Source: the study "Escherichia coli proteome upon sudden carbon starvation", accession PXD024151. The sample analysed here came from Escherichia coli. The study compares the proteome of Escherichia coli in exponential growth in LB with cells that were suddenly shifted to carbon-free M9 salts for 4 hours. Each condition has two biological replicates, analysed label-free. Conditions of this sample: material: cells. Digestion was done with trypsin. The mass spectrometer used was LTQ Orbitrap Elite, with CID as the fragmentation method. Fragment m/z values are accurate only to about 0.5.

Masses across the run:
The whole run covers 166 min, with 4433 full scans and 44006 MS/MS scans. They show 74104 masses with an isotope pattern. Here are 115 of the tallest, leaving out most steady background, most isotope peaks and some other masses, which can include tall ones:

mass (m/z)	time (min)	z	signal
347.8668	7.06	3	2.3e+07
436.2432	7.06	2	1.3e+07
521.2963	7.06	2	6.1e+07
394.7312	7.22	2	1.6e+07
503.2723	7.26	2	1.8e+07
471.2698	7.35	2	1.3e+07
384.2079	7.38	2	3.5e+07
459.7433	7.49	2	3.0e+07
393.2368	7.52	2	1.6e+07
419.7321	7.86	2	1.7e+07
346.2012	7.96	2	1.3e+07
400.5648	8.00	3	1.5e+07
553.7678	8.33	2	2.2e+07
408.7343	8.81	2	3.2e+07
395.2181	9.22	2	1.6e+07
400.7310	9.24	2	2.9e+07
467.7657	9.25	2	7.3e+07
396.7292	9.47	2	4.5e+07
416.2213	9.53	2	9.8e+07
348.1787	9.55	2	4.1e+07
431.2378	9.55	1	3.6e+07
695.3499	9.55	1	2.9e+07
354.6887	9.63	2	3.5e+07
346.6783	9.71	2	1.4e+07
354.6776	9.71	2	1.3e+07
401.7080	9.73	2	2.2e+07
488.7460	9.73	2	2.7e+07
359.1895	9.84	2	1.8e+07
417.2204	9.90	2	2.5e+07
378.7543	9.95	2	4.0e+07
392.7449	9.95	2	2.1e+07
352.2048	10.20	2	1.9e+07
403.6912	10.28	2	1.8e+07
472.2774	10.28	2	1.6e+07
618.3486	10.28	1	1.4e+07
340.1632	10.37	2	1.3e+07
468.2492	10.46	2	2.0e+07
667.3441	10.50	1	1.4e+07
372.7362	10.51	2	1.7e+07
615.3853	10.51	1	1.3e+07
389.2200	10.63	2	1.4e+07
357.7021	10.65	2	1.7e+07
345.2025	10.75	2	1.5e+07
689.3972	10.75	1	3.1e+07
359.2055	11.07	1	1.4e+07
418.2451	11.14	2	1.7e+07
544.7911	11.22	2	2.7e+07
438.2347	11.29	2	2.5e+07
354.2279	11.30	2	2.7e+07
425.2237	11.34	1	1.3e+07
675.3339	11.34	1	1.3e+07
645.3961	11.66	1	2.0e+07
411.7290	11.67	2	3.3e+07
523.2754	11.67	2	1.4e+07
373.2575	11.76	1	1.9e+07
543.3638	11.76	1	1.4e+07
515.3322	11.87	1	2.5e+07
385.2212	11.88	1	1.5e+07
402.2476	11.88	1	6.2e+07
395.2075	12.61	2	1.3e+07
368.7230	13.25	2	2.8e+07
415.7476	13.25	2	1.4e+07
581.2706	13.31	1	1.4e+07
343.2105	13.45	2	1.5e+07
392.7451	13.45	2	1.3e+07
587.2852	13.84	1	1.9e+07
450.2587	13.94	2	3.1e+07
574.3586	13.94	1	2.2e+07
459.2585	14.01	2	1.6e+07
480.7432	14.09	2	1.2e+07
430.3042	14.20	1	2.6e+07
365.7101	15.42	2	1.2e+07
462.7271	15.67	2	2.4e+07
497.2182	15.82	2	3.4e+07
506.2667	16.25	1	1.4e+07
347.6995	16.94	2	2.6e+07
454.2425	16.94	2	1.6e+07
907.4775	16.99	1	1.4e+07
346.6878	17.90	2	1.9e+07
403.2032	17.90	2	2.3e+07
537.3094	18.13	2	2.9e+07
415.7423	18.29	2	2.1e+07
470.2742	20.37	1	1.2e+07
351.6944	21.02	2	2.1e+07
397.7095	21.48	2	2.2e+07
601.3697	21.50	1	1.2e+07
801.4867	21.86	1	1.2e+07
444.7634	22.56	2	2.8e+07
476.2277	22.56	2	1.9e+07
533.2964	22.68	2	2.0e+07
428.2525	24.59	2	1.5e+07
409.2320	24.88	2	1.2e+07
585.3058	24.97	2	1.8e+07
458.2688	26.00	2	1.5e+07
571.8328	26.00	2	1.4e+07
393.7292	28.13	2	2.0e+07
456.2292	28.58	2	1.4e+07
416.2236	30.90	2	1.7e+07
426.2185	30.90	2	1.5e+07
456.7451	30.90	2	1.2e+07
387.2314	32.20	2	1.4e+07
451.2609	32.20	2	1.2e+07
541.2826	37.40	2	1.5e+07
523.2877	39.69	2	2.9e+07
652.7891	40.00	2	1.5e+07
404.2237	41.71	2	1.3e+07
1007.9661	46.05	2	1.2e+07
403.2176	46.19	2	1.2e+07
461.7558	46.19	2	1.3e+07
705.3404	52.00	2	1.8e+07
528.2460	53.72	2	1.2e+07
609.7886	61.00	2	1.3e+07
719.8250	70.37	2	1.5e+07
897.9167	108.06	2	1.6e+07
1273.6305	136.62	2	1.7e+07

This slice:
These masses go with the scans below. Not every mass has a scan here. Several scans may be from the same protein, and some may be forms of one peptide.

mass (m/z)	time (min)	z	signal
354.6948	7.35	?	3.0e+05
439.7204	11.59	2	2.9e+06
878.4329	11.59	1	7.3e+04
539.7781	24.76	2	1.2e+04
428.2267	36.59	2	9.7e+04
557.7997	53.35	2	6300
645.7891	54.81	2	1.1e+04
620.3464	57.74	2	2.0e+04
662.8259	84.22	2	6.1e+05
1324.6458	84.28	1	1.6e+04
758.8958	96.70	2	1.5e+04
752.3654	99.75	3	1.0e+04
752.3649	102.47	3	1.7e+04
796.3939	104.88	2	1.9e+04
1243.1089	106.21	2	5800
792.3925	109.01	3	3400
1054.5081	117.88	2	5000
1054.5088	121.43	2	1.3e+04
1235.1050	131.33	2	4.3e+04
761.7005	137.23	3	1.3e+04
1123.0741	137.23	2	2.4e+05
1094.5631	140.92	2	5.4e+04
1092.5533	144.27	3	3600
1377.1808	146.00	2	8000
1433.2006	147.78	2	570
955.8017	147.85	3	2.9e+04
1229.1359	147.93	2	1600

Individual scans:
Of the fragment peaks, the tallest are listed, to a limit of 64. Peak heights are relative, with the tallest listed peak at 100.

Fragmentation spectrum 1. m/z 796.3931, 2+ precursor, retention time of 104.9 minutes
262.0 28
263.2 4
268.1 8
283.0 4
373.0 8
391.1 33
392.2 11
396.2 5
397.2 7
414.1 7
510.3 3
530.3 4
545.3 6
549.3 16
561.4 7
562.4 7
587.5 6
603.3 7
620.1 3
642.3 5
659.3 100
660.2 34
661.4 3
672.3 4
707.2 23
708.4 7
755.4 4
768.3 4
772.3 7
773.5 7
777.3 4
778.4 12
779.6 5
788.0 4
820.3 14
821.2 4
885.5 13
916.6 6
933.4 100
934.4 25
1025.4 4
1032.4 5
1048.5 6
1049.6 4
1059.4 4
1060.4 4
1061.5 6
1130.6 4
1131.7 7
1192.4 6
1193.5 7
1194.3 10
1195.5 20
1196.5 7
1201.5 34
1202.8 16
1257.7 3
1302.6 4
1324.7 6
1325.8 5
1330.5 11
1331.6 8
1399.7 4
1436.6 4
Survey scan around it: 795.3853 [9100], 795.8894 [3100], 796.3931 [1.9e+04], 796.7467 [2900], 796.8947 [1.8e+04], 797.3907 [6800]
Fragment ions:
262.0	y2
268.1	b2
373.0	y3-H2O
391.1	y3
392.2	y3 isotope
414.1	b3-NH3
620.1	y5
642.3	b5-NH3
659.3	b5
660.2	b5 isotope
707.2	y6
708.4	y6 isotope
755.4	b6-NH3
772.3	b6
820.3	y7
821.2	y7 isotope
885.5	b7
933.4	y8
934.4	y8 isotope
1048.5	y9
1049.6	y9 isotope
1201.5	b10
1302.6	a11
1330.5	b11
1331.6	b11 isotope
1399.7	b12-H2O
Proposed peptides:
1. (pyro)-QRYLDLISNDESR [99%]

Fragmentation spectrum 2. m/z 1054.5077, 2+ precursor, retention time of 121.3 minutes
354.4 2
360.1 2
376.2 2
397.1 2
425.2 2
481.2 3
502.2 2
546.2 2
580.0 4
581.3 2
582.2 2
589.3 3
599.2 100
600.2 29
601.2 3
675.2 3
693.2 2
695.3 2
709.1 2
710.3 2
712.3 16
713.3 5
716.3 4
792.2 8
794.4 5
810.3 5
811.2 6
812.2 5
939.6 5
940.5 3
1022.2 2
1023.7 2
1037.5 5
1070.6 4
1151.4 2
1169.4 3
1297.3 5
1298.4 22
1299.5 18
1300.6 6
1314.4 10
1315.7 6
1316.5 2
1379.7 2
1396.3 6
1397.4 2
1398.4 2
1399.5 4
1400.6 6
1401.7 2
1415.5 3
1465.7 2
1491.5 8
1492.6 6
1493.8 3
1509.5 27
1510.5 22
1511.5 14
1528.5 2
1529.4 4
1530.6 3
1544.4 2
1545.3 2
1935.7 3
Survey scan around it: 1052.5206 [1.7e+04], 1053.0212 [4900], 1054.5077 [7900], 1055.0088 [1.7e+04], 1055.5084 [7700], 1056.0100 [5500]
Fragment ions:
481.2	b4
502.2	y6
580.0	b5
582.2	y7-NH3
599.2	y7
600.2	y7 isotope
709.1	b6
712.3	y8
713.3	y8 isotope
792.2	b7-H2O
794.4	y9-NH3
810.3	b7
811.2	y9
1070.6	y11
1169.4	b10
1297.3	b11
1298.4	y13
1299.5	y13 isotope
1396.3	b12
1397.4	b12 isotope
1399.5	y14
1491.5	b13-H2O
1509.5	b13
1510.5	b13 isotope
1528.5	y15
Proposed peptides:
1. GFM(ox)EVETPMMQVIPGGAAAR [90%]
2. GFMEVETPM(ox)MQVIPGGAAAR [5%]
Positional isomers that this scan does not fully resolve.

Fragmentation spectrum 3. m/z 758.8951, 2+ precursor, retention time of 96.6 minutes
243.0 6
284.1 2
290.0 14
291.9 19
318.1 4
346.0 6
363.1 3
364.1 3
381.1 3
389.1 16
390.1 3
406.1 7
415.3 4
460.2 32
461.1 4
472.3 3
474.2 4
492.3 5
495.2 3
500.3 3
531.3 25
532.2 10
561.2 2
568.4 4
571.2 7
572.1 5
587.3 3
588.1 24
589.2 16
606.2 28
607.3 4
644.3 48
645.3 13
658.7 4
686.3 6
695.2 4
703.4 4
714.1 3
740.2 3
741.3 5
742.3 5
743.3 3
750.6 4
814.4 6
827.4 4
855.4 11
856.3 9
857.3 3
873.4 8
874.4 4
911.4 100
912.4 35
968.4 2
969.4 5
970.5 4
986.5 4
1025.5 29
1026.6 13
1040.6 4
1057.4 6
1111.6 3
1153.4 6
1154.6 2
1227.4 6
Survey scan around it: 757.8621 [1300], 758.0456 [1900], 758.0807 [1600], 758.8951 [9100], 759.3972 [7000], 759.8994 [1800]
Fragment ions:
290.0	y2
346.0	b3-H2O
364.1	b3
389.1	y3
390.1	y3 isotope
460.2	y4
461.1	y4 isotope
474.2	b4-H2O
492.3	b4
531.3	y5
532.2	y5 isotope
588.1	b5-H2O
606.2	b5
607.3	b5 isotope
644.3	y6
645.3	y6 isotope
686.3	b6-NH3
703.4	b6
814.4	y8
855.4	b8-H2O
873.4	b8
874.4	b8 isotope
911.4	y9
912.4	y9 isotope
968.4	b9-H2O
969.4	b9-NH3
986.5	b9
1025.5	y10
1026.6	y10 isotope
1040.6	b10-NH3
1057.4	b10
1153.4	y11
1154.6	y11 isotope
Proposed peptides:
1. EAYQNPGILAAVDR [99%]

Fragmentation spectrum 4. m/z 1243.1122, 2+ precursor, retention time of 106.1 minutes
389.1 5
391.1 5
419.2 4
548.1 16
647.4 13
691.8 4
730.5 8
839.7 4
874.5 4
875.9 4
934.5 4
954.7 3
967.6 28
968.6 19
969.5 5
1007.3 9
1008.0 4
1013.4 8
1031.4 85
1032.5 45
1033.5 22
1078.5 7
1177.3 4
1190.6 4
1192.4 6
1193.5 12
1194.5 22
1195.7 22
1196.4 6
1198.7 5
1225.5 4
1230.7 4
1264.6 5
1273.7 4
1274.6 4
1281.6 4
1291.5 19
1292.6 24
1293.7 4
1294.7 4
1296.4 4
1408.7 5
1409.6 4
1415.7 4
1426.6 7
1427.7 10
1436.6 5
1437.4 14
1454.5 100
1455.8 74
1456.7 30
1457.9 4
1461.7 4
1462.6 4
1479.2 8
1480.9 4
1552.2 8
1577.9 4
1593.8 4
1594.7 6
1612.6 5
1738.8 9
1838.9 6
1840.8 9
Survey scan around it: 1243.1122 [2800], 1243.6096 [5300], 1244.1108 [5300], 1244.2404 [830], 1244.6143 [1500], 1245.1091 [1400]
Fragment ions:
389.1	y3
391.1	a4
419.2	b4
548.1	b5
647.4	y11++ or b6
934.5	y8
1007.3	b10
1013.4	y9-H2O
1031.4	y9
1032.5	y9 isotope
1078.5	b11
1192.4	b12
1194.5	y10
1291.5	b13
1426.6	a14
1436.6	b14-H2O
1437.4	b14-NH3
1454.5	b14
1461.7	y13-NH3
1462.6	y13-NH3 isotope
1593.8	y14
1838.9	y17
Proposed peptides:
1. (pyro)-QLGHEVTGSDANVYPPM(ox)STLLEK [99%]

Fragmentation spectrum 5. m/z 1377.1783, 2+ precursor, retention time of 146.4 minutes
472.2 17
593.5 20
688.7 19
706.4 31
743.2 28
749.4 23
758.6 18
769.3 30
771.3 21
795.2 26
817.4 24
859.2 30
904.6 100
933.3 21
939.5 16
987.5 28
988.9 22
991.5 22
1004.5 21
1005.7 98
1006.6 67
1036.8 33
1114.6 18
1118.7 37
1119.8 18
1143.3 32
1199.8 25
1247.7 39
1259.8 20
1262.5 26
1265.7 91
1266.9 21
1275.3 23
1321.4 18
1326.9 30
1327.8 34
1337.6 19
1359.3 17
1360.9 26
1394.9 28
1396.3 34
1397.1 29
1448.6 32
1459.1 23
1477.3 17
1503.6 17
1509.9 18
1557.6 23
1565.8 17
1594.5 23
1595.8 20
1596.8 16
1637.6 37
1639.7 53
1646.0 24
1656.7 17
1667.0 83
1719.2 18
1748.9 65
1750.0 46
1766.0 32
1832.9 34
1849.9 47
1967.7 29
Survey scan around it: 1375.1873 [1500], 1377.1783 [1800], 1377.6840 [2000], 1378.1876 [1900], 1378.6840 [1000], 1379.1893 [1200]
Fragment ions:
706.4	y6
769.3	b9-H2O
904.6	y8
1005.7	y9
1006.6	y9 isotope
1118.7	y10
1119.8	y10 isotope
1265.7	y11
1394.9	y12
1748.9	b18
1750.0	b18 isotope
1832.9	b19-NH3
1849.9	b19
Proposed peptides:
1. SDDAVGGNAMAVASLEFITPTPFISDK [90%]

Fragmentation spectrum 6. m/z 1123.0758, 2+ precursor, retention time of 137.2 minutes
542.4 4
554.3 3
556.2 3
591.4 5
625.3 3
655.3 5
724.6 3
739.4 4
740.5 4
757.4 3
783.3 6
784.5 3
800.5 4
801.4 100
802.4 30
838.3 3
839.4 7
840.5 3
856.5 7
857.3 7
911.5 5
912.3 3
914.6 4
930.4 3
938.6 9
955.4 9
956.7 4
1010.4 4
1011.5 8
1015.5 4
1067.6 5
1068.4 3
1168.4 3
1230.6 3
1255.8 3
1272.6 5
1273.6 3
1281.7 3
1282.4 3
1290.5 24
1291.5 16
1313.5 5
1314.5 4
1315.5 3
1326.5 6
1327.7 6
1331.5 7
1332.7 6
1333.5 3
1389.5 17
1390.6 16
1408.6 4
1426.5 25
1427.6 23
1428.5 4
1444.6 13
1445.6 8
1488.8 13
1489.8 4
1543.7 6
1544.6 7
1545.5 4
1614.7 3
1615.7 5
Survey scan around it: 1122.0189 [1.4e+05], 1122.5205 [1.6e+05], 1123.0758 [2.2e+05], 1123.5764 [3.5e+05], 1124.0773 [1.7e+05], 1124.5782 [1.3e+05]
Fragment ions:
591.4	y5
757.4	b7
783.3	y7-H2O
801.4	y7
802.4	y7 isotope
838.3	b8-H2O
839.4	b8-NH3
840.5	b8-NH3 isotope
856.5	b8
914.6	y8
938.6	b9-NH3
955.4	b9
1015.5	y9
1230.6	b11
1272.6	y11-H2O
1290.5	y11
1291.5	y11 isotope
1313.5	b12-H2O
1331.5	b12
1389.5	y12
1390.6	y12 isotope
1426.5	b13-H2O
1444.6	b13
1445.6	b13 isotope
1488.8	y13
1489.8	y13 isotope
Proposed peptides:
1. NSVIDEVVVC(cam)DTIPLSDEIK [90%]

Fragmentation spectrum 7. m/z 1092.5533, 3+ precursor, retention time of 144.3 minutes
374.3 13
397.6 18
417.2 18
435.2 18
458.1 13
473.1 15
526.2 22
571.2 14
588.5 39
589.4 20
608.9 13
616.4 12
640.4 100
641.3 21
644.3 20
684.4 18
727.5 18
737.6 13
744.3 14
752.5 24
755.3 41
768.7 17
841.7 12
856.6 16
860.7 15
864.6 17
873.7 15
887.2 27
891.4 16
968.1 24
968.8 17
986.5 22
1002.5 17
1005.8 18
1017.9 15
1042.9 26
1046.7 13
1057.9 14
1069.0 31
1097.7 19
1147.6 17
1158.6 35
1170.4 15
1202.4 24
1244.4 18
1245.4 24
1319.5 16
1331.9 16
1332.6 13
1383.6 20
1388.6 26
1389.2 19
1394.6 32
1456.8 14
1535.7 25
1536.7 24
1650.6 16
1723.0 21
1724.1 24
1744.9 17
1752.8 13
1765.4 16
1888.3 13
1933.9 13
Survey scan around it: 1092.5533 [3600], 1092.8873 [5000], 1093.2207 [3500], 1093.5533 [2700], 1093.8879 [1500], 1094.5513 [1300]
Fragment ions:
640.4	y6
641.3	y6 isotope
755.3	y7
768.7	y15++
986.5	b9
1202.4	y23++
1244.4	y12
1388.6	y14
1456.8	y28++
1535.7	y15
1536.7	y15 isotope
1723.0	b16-H2O
1724.1	b16-H2O isotope
1933.9	y18
Proposed peptides:
1. EAYQNPGILAAVDREIFGSSDTDADPVAVVR [90%]

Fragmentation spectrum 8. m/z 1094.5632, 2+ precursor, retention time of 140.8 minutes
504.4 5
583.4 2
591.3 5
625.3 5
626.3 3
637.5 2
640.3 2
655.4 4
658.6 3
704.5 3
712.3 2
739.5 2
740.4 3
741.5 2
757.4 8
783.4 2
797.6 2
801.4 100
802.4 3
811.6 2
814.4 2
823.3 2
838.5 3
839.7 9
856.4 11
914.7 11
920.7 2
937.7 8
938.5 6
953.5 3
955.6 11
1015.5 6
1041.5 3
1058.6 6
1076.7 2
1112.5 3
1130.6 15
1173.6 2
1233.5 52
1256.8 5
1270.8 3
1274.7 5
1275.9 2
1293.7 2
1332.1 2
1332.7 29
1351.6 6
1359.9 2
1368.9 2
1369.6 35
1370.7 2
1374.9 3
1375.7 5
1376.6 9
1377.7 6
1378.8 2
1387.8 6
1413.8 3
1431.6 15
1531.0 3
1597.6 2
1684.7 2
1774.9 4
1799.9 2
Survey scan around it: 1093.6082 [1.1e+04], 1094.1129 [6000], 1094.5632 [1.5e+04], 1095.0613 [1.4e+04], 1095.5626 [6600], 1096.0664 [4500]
Relative to scan 6, the neutral mass is about 57.03 Da lighter. The peaks in common include that scan's b7, b8, b9, y5, y7, y8 and y9. Shifted by that mass: scan 6's b11 to 1173.6, b12 to 1274.7, b13 to 1387.8, y11 to 1233.5, y12 to 1332.7.
Fragment ions:
504.4	y4
591.3	y5
640.3	b6-H2O
704.5	y6
739.5	b7-H2O
740.4	b7-NH3
741.5	b7-NH3 isotope
757.4	b7
783.4	y7-H2O
801.4	y7
802.4	y7 isotope
838.5	b8-H2O
839.7	b8-NH3
856.4	b8
914.7	y8
937.7	b9-H2O
938.5	b9-NH3
955.6	b9
1015.5	y9
1041.5	b10-NH3
1058.6	b10
1112.5	y10-H2O
1130.6	y10
1173.6	b11
1233.5	y11
1256.8	b12-H2O
1274.7	b12
1332.7	y12
1369.6	b13-H2O
1387.8	b13
1413.8	y13-H2O
1431.6	y13
1531.0	y14
1774.9	y16
1799.9	b17
Proposed peptides:
1. NSVIDEVVVCDTIPLSDEIK [99%]

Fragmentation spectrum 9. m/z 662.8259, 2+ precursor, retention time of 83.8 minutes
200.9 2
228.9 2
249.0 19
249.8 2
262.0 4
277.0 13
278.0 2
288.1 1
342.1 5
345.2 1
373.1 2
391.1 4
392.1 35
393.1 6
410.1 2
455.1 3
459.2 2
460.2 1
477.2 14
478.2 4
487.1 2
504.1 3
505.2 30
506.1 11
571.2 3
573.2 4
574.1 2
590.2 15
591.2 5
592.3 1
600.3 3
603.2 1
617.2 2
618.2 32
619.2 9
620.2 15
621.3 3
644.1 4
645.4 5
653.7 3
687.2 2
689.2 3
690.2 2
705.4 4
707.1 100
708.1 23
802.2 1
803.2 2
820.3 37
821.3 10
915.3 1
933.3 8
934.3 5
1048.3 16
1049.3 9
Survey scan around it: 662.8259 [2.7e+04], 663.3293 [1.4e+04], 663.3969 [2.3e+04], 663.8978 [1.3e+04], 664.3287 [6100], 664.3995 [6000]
Against scan 1, this peptide measures about 267.13 Da lighter. Recurring here: scan 1's y2, y3, y5, y6, y7, y8 and y9. Shifted by that mass: that scan's b5 to 392.1 (b3 here), b6 to 505.2 (b4 here), b7 to 618.2 (b5 here), b10 to 934.3 (b8 here).
Fragment ions:
249.0	a2
262.0	y2
277.0	b2
391.1	y3
392.1	b3
393.1	b3 isotope
477.2	a4
487.1	b4-H2O
505.2	b4
506.1	y4
590.2	a5
600.3	b5-H2O
618.2	b5
619.2	b5 isotope
620.2	y5
621.3	y5 isotope
653.7	precursor-H2O++
687.2	b6-H2O
689.2	y6-H2O
705.4	b6
707.1	y6
708.1	y6 isotope
820.3	y7
821.3	y7 isotope
933.3	y8
934.3	b8
1048.3	y9
1049.3	y9 isotope
Proposed peptides:
1. YLDLISNDESR [99%]

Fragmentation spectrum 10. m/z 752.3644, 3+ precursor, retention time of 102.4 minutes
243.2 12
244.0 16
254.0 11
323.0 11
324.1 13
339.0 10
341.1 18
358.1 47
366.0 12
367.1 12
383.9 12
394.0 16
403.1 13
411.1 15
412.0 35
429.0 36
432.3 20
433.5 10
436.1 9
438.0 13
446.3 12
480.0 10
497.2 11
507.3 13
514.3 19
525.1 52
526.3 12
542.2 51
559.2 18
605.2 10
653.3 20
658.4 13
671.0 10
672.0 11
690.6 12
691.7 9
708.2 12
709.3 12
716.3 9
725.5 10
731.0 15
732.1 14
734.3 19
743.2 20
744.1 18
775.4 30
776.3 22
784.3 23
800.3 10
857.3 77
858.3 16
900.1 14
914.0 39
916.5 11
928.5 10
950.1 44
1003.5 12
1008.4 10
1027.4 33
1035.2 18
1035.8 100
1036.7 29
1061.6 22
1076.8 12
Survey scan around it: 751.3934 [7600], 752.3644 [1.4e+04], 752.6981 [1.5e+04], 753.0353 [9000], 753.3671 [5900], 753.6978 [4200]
Fragment ions:
243.2	b3
341.1	b4-NH3
358.1	b4
411.1	b5-H2O
429.0	b5
432.3	y4
542.2	b6
775.4	y7
800.3	b8-NH3
857.3	y15++
914.0	y16++
916.5	b9
1035.8	y19++
1061.6	y10
Proposed peptides:
1. NAGDAIM(ox)QVYDGTKPMDVVSK [98%]

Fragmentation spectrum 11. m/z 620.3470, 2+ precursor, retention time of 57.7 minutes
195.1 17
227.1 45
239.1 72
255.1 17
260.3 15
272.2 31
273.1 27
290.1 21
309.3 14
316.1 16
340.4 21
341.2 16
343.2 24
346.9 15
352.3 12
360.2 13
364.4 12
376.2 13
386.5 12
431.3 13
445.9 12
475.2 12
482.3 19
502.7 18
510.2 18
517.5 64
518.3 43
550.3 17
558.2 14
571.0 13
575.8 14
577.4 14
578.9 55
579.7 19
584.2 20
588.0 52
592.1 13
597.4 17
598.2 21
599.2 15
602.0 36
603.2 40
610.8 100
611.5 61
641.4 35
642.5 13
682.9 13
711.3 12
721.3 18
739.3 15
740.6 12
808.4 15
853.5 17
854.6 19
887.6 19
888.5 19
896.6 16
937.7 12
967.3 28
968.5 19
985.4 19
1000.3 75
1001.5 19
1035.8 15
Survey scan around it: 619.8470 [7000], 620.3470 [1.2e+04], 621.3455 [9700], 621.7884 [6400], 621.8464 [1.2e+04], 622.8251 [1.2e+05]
Fragment ions:
239.1	b2-NH3
255.1	y2-NH3
272.2	y2
343.2	b3
571.0	y10++
598.2	y5
711.3	y6
Proposed peptides:
1. VRSGELQPTPR [40%]

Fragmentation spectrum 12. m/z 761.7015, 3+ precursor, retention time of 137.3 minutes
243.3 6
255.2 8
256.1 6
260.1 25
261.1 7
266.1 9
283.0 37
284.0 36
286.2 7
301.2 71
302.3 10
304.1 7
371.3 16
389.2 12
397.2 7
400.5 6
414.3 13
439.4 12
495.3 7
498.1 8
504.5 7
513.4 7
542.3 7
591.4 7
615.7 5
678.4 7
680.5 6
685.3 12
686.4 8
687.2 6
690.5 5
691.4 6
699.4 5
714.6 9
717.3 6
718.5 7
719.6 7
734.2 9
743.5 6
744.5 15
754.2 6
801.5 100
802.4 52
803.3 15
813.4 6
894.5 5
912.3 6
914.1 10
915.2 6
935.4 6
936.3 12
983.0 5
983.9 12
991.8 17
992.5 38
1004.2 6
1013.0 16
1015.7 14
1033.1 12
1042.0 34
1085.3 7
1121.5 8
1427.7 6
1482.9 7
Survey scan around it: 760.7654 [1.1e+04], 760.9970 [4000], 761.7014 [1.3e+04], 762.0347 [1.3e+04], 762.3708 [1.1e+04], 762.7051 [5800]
Compared with scan 6, this peptide measures about 37.95 Da heavier. Recurring here: scan 6's y5, y7 and y9. Moved by the same mass: scan 6's b8 to 894.5.
Fragment ions:
260.1	y2
301.2	b3
371.3	y3-H2O
389.2	y3
397.2	b4-NH3
414.3	b4
591.4	y5
678.4	b6-H2O
685.3	b12++
801.5	y7
802.4	y7 isotope
894.5	b8
935.4	y16++
983.0	y17-H2O++
991.8	y17++
1015.7	y9
1042.0	y18++
1085.3	y19++
Proposed peptides:
1. NSVIDEVVVC(cam)DTIPLSDEIK + a calcium ion in place of two protons (+37.947 Da) (site open) [90%]

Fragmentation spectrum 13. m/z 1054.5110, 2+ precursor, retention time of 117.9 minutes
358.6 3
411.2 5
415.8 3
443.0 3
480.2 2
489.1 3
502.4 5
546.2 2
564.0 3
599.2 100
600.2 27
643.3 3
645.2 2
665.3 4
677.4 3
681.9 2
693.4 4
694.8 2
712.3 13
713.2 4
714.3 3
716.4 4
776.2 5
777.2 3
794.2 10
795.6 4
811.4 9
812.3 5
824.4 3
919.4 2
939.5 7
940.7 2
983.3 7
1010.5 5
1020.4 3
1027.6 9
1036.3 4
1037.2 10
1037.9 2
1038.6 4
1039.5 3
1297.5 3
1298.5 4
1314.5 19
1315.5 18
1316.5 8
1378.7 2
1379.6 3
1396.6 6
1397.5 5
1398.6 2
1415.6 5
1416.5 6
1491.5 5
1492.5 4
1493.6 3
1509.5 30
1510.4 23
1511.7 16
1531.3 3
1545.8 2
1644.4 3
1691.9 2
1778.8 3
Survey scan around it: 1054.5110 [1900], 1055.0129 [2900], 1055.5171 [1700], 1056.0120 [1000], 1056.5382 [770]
The same precursor as scan 2, but 3 min earlier. A modification may sit on another residue here, which would move the fragments between the two sites. Shared peaks include that scan's b12, b13, y6, y7, y8 and y9.
Fragment ions:
502.4	y6
546.2	b5-H2O
564.0	b5
599.2	y7
600.2	y7 isotope
665.3	a6
693.4	b6
712.3	y8
713.2	y8 isotope
776.2	b7-H2O
777.2	b7-H2O isotope
794.2	b7
811.4	y9
812.3	y9 isotope
939.5	y10
940.7	y10 isotope
1020.4	b9-H2O
1314.5	y13
1315.5	y13 isotope
1379.6	b12-NH3
1396.6	b12
1415.6	y14
1416.5	y14 isotope
1491.5	b13-H2O
1509.5	b13
1510.4	b13 isotope
Proposed peptides:
1. GFMEVETPM(ox)MQVIPGGAAAR [75%]
2. GFMEVETPMM(ox)QVIPGGAAAR [15%]
Positional isomers that this scan does not fully resolve.

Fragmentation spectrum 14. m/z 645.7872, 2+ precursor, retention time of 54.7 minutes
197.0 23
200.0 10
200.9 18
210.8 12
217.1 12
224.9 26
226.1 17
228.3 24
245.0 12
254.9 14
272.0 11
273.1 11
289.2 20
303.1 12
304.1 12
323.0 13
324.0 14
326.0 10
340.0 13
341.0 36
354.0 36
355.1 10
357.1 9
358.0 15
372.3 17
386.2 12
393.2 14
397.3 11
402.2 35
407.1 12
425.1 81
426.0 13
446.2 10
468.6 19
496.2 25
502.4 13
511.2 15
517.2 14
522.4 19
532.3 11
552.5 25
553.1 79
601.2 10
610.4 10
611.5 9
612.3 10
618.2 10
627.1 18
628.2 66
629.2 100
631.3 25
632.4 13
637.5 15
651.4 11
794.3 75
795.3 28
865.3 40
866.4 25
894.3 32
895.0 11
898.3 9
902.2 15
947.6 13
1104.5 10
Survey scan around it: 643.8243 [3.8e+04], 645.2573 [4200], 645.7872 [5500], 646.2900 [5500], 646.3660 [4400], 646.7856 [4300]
Fragment ions:
393.2	y3
397.3	b4
511.2	b5
522.4	y4
553.1	y9++
610.4	y10++
651.4	y5
894.3	y7
898.3	b8
1104.5	y9
Proposed peptides:
1. ADPLNEEEMSR [90%]

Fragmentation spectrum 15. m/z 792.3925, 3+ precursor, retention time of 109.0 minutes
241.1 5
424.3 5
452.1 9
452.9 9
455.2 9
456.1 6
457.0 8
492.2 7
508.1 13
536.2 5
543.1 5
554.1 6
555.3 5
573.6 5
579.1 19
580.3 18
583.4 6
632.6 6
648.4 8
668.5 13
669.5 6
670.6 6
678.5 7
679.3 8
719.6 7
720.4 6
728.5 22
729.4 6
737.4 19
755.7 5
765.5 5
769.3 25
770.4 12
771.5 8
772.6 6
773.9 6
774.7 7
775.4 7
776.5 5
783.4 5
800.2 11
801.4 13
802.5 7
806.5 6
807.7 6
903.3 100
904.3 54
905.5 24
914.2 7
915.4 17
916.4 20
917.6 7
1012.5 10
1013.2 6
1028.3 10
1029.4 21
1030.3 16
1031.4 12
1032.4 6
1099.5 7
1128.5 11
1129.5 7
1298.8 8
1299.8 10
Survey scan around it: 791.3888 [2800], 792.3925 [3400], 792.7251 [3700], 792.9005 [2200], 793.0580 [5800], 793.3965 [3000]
Fragment ions:
452.1	y7++
508.1	y3
579.1	y4
903.3	y7
904.3	y7 isotope
1012.5	b10
1031.4	y8
1032.4	y8 isotope
1099.5	b11
Proposed peptides:
1. AGLGYVHNSLSNMQPQVAM(ox)WR [90%]

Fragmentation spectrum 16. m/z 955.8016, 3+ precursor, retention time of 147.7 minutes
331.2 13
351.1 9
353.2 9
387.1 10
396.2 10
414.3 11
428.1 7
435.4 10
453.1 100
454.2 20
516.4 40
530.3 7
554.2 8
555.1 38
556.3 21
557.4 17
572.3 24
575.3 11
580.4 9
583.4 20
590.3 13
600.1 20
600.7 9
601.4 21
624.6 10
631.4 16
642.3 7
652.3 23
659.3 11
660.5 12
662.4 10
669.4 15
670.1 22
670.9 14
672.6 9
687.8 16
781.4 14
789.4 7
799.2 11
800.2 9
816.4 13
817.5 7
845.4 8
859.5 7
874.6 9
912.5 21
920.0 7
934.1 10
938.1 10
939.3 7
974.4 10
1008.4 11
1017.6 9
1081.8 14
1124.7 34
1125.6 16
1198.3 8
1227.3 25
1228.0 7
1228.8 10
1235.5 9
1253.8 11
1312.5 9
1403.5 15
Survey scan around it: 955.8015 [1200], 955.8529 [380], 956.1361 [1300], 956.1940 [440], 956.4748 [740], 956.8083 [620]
Fragment ions:
396.2	b4-H2O
414.3	b4
453.1	b5-H2O
454.2	b5-H2O isotope
516.4	y5
590.3	a6
631.4	y6
799.2	y21+++
816.4	b8-H2O
817.5	b8-H2O isotope
845.4	y15++
1124.7	y20++
1198.3	y21++
1312.5	y24++
Proposed peptides:
1. EIGNGFSELNDAEDQAQRFLDQVAAK [90%]

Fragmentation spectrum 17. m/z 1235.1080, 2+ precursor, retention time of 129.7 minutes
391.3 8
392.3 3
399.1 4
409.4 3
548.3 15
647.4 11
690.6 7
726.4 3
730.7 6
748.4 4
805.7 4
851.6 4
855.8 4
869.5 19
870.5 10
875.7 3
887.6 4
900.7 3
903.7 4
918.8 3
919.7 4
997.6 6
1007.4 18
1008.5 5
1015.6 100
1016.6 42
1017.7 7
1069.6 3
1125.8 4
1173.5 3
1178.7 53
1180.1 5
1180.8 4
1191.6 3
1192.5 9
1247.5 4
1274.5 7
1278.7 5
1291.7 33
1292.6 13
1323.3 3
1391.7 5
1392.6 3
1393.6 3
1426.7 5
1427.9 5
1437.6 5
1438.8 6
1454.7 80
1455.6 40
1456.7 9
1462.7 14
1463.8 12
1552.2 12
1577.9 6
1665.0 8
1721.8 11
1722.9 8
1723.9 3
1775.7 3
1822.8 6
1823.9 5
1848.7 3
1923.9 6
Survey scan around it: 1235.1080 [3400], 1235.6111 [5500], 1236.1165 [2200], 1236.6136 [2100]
Relative to scan 4, the neutral mass is about 16.01 Da lighter. Shared peaks include that scan's b5, b10, b12, b13 and b14. Shifted by that mass: that scan's y8 to 918.8, y9 to 1015.6, y10 to 1178.7, y14 to 1577.9, y17 to 1822.8.
Fragment ions:
391.3	a4
548.3	b5
647.4	b6
690.6	y6
748.4	b7
918.8	y8
997.6	y9-H2O
1007.4	b10
1008.5	b10 isotope
1015.6	y9
1016.6	y9 isotope
1178.7	y10
1192.5	b12
1274.5	b13-NH3
1291.7	b13
1292.6	b13 isotope
1391.7	y12
1392.6	y12 isotope
1426.7	a14
1437.6	b14-NH3
1454.7	b14
1455.6	b14 isotope
1462.7	y13
1463.8	y13 isotope
1577.9	y14
1665.0	y15
1721.8	y16
1722.9	y16 isotope
1822.8	y17
1823.9	y17 isotope
Proposed peptides:
1. (pyro)-QLGHEVTGSDANVYPPMSTLLEK [99%]

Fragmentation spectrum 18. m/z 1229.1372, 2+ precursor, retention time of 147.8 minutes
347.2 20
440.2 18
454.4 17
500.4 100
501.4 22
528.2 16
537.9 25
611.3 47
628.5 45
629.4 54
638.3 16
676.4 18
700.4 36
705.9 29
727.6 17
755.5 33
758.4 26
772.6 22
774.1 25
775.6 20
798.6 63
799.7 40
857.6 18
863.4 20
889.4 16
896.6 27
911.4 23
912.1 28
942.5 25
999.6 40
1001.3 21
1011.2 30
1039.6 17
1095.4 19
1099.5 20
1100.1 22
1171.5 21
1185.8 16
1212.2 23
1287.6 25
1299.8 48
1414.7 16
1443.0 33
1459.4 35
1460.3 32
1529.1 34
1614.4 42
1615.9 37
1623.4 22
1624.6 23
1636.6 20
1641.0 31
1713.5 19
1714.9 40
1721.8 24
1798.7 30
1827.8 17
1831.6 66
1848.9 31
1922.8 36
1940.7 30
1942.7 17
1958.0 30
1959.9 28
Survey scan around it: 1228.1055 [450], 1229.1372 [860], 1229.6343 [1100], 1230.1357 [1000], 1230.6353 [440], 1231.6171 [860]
Fragment ions:
500.4	y4
501.4	y4 isotope
628.5	y5
727.6	y6
755.5	b8-NH3
772.6	b8 or y14++
798.6	y7
799.7	y7 isotope
896.6	b10-H2O
911.4	y8
1099.5	y10
1185.8	y23++
1287.6	b13
1299.8	y12
1958.0	b20
Proposed peptides:
1. SNNNGATLAAMLEATSLAVQPDLR [90%]

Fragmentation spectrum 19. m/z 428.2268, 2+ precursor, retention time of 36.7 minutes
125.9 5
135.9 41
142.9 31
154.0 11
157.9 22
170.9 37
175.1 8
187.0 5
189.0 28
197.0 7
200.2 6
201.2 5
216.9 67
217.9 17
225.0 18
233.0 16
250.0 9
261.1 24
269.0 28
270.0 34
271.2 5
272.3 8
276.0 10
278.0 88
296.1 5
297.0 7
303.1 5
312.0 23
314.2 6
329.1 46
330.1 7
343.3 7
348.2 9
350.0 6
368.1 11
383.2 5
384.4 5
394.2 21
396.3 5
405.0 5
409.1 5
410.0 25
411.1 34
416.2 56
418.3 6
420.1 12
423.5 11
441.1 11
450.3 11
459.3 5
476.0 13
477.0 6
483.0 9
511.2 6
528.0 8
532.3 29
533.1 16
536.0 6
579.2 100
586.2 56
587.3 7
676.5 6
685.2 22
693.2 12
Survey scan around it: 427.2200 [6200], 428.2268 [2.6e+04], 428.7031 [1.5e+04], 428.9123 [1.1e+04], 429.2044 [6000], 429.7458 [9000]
Fragment ions:
135.9	imm Y
142.9	a2
157.9	y1-NH3
170.9	b2
175.1	y1
270.0	b3
276.0	y2
586.2	y4
587.3	y4 isotope
685.2	y5
Proposed peptides:
1. GLVYM(ox)TR [99%]

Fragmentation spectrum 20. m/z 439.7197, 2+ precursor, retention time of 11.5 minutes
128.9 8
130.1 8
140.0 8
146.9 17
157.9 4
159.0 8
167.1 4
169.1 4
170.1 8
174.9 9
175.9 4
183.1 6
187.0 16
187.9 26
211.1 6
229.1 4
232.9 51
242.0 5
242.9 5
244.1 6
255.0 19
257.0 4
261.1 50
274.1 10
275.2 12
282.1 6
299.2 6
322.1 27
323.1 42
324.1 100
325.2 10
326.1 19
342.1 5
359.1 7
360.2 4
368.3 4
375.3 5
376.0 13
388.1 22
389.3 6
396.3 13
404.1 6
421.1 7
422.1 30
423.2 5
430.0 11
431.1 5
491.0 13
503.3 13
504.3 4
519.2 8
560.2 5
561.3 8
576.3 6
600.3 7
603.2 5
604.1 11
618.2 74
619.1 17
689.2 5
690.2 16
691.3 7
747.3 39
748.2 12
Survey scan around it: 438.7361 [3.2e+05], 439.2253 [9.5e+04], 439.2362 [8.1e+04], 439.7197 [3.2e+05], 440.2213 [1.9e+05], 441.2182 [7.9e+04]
Fragment ions:
146.9	y1
232.9	a2
242.9	b2-H2O
261.1	b2
275.2	y2
376.0	b3
388.1	y3
389.3	y3 isotope
491.0	b4
503.3	y4
504.3	y4 isotope
600.3	y5-H2O
604.1	b5
618.2	y5
619.1	y5 isotope
747.3	y6
748.2	y6 isotope
Proposed peptides:
1. MEDDIKK [99%]

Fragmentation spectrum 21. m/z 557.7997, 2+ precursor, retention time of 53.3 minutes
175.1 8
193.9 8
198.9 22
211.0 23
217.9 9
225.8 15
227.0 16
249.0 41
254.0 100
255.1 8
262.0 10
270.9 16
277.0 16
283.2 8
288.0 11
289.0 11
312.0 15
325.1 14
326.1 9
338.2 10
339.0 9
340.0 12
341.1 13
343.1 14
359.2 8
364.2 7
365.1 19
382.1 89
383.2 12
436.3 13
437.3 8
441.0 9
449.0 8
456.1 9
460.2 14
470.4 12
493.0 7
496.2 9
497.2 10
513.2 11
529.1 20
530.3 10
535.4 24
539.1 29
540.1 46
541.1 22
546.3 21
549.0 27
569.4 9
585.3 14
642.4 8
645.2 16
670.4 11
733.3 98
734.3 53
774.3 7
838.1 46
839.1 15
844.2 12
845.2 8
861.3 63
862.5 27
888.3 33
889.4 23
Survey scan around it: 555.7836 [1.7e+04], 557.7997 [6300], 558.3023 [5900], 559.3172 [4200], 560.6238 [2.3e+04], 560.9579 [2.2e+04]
Fragment ions: -
Proposed peptides: unassigned

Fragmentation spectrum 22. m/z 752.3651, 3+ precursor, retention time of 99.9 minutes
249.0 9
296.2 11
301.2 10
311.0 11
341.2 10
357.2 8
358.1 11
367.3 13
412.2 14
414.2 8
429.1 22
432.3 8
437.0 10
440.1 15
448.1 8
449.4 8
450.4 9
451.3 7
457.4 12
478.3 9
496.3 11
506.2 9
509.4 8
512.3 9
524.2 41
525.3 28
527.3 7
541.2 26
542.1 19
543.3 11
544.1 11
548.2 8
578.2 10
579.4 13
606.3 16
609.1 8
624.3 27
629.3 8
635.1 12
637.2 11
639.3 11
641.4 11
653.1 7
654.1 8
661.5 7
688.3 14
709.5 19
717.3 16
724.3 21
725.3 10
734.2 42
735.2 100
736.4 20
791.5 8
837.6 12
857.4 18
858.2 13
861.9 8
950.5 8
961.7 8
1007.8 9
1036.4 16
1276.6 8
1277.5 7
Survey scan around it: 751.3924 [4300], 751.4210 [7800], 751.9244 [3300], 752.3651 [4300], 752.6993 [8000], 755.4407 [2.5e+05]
The same precursor as scan 10, but 3 min earlier. A modification may sit on another residue here, which would move the fragments between the two sites. The peaks in common include that scan's b4, b5, y4 and y15++.
Fragment ions:
341.2	b4-NH3
358.1	b4
412.2	b5-NH3
414.2	y4-H2O
429.1	b5
432.3	y4
524.2	b6-H2O
609.1	b12-H2O++
791.5	y7
857.4	y15++
Proposed peptides:
1. NAGDAIMQVYDGTKPM(ox)DVVSK [80%]
2. NAGDAIM(ox)QVYDGTKPMDVVSK [10%]
Positional isomers that this scan does not fully resolve.

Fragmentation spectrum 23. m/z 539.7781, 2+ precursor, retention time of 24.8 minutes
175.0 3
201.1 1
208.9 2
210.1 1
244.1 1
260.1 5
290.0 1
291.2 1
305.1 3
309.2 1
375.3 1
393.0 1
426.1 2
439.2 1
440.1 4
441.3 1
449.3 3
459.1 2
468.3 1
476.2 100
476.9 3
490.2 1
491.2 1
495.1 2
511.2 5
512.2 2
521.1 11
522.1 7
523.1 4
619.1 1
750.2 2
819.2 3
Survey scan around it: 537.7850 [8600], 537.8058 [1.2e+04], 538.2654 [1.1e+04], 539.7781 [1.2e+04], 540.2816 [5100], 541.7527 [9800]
Fragment ions:
260.1	y2
440.1	y7++
750.2	y6
819.2	b7
Proposed peptides:
1. VTKMEDDIK [90%]

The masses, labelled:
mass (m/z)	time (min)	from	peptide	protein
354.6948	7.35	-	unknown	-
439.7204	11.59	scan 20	MEDDIKK	bamA
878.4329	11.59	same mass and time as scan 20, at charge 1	MEDDIKK	bamA
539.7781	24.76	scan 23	VTKMEDDIK	bamA
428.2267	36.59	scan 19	GLVYM(ox)TR	ydfG
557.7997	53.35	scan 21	unknown	-
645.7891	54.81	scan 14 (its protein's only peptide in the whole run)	ADPLNEEEMSR	ccmH (rests on one peptide)
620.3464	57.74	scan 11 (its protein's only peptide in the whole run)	VRSGELQPTPR (only a guess)	kbaZ, if the peptide is right (rests on one peptide)
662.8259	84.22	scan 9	YLDLISNDESR	lysS
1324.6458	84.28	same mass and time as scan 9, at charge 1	YLDLISNDESR	lysS
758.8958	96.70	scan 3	EAYQNPGILAAVDR	dusA
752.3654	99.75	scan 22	NAGDAIMQVYDGTKPM(ox)DVVSK (site uncertain)	cysQ
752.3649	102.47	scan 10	NAGDAIM(ox)QVYDGTKPMDVVSK	cysQ
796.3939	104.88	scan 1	(pyro)-QRYLDLISNDESR	lysS
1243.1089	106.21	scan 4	(pyro)-QLGHEVTGSDANVYPPM(ox)STLLEK	mpl
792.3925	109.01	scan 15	AGLGYVHNSLSNMQPQVAM(ox)WR	bamA
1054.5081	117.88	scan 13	GFMEVETPM(ox)MQVIPGGAAAR (site uncertain)	lysS
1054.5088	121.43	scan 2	GFM(ox)EVETPMMQVIPGGAAAR (site uncertain)	lysS
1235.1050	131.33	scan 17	(pyro)-QLGHEVTGSDANVYPPMSTLLEK	mpl
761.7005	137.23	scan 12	NSVIDEVVVC(cam)DTIPLSDEIK and a calcium ion in place of two protons (+37.947 Da), position not fixed by the fragments	prs
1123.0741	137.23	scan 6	NSVIDEVVVC(cam)DTIPLSDEIK	prs
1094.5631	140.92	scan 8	NSVIDEVVVCDTIPLSDEIK	prs
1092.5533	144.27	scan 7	EAYQNPGILAAVDREIFGSSDTDADPVAVVR	dusA
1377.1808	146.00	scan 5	SDDAVGGNAMAVASLEFITPTPFISDK	bamA
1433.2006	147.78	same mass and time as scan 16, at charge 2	EIGNGFSELNDAEDQAQRFLDQVAAK	lysS
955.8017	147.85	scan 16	EIGNGFSELNDAEDQAQRFLDQVAAK	lysS
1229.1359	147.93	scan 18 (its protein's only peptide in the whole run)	SNNNGATLAAMLEATSLAVQPDLR	menH (rests on one peptide)

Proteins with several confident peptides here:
- Scans 1, 2, 9, 13 and 16: 4 peptides of Lysine--tRNA ligase (lysS, P0A8N3). These scans cover residues 169-181, 202-221 and 422-447 of its 505 residues.
- Scans 3 and 7: 2 peptides of tRNA-dihydrouridine(20/20a) synthase (dusA, Q8X5V6). These scans cover residues 250-280 of its 345 residues.
- Scans 5, 15, 20 and 23: 4 peptides of Outer membrane protein assembly factor BamA (bamA, P0A942). These scans cover residues 301-310, 527-547 and 702-728 of its 810 residues.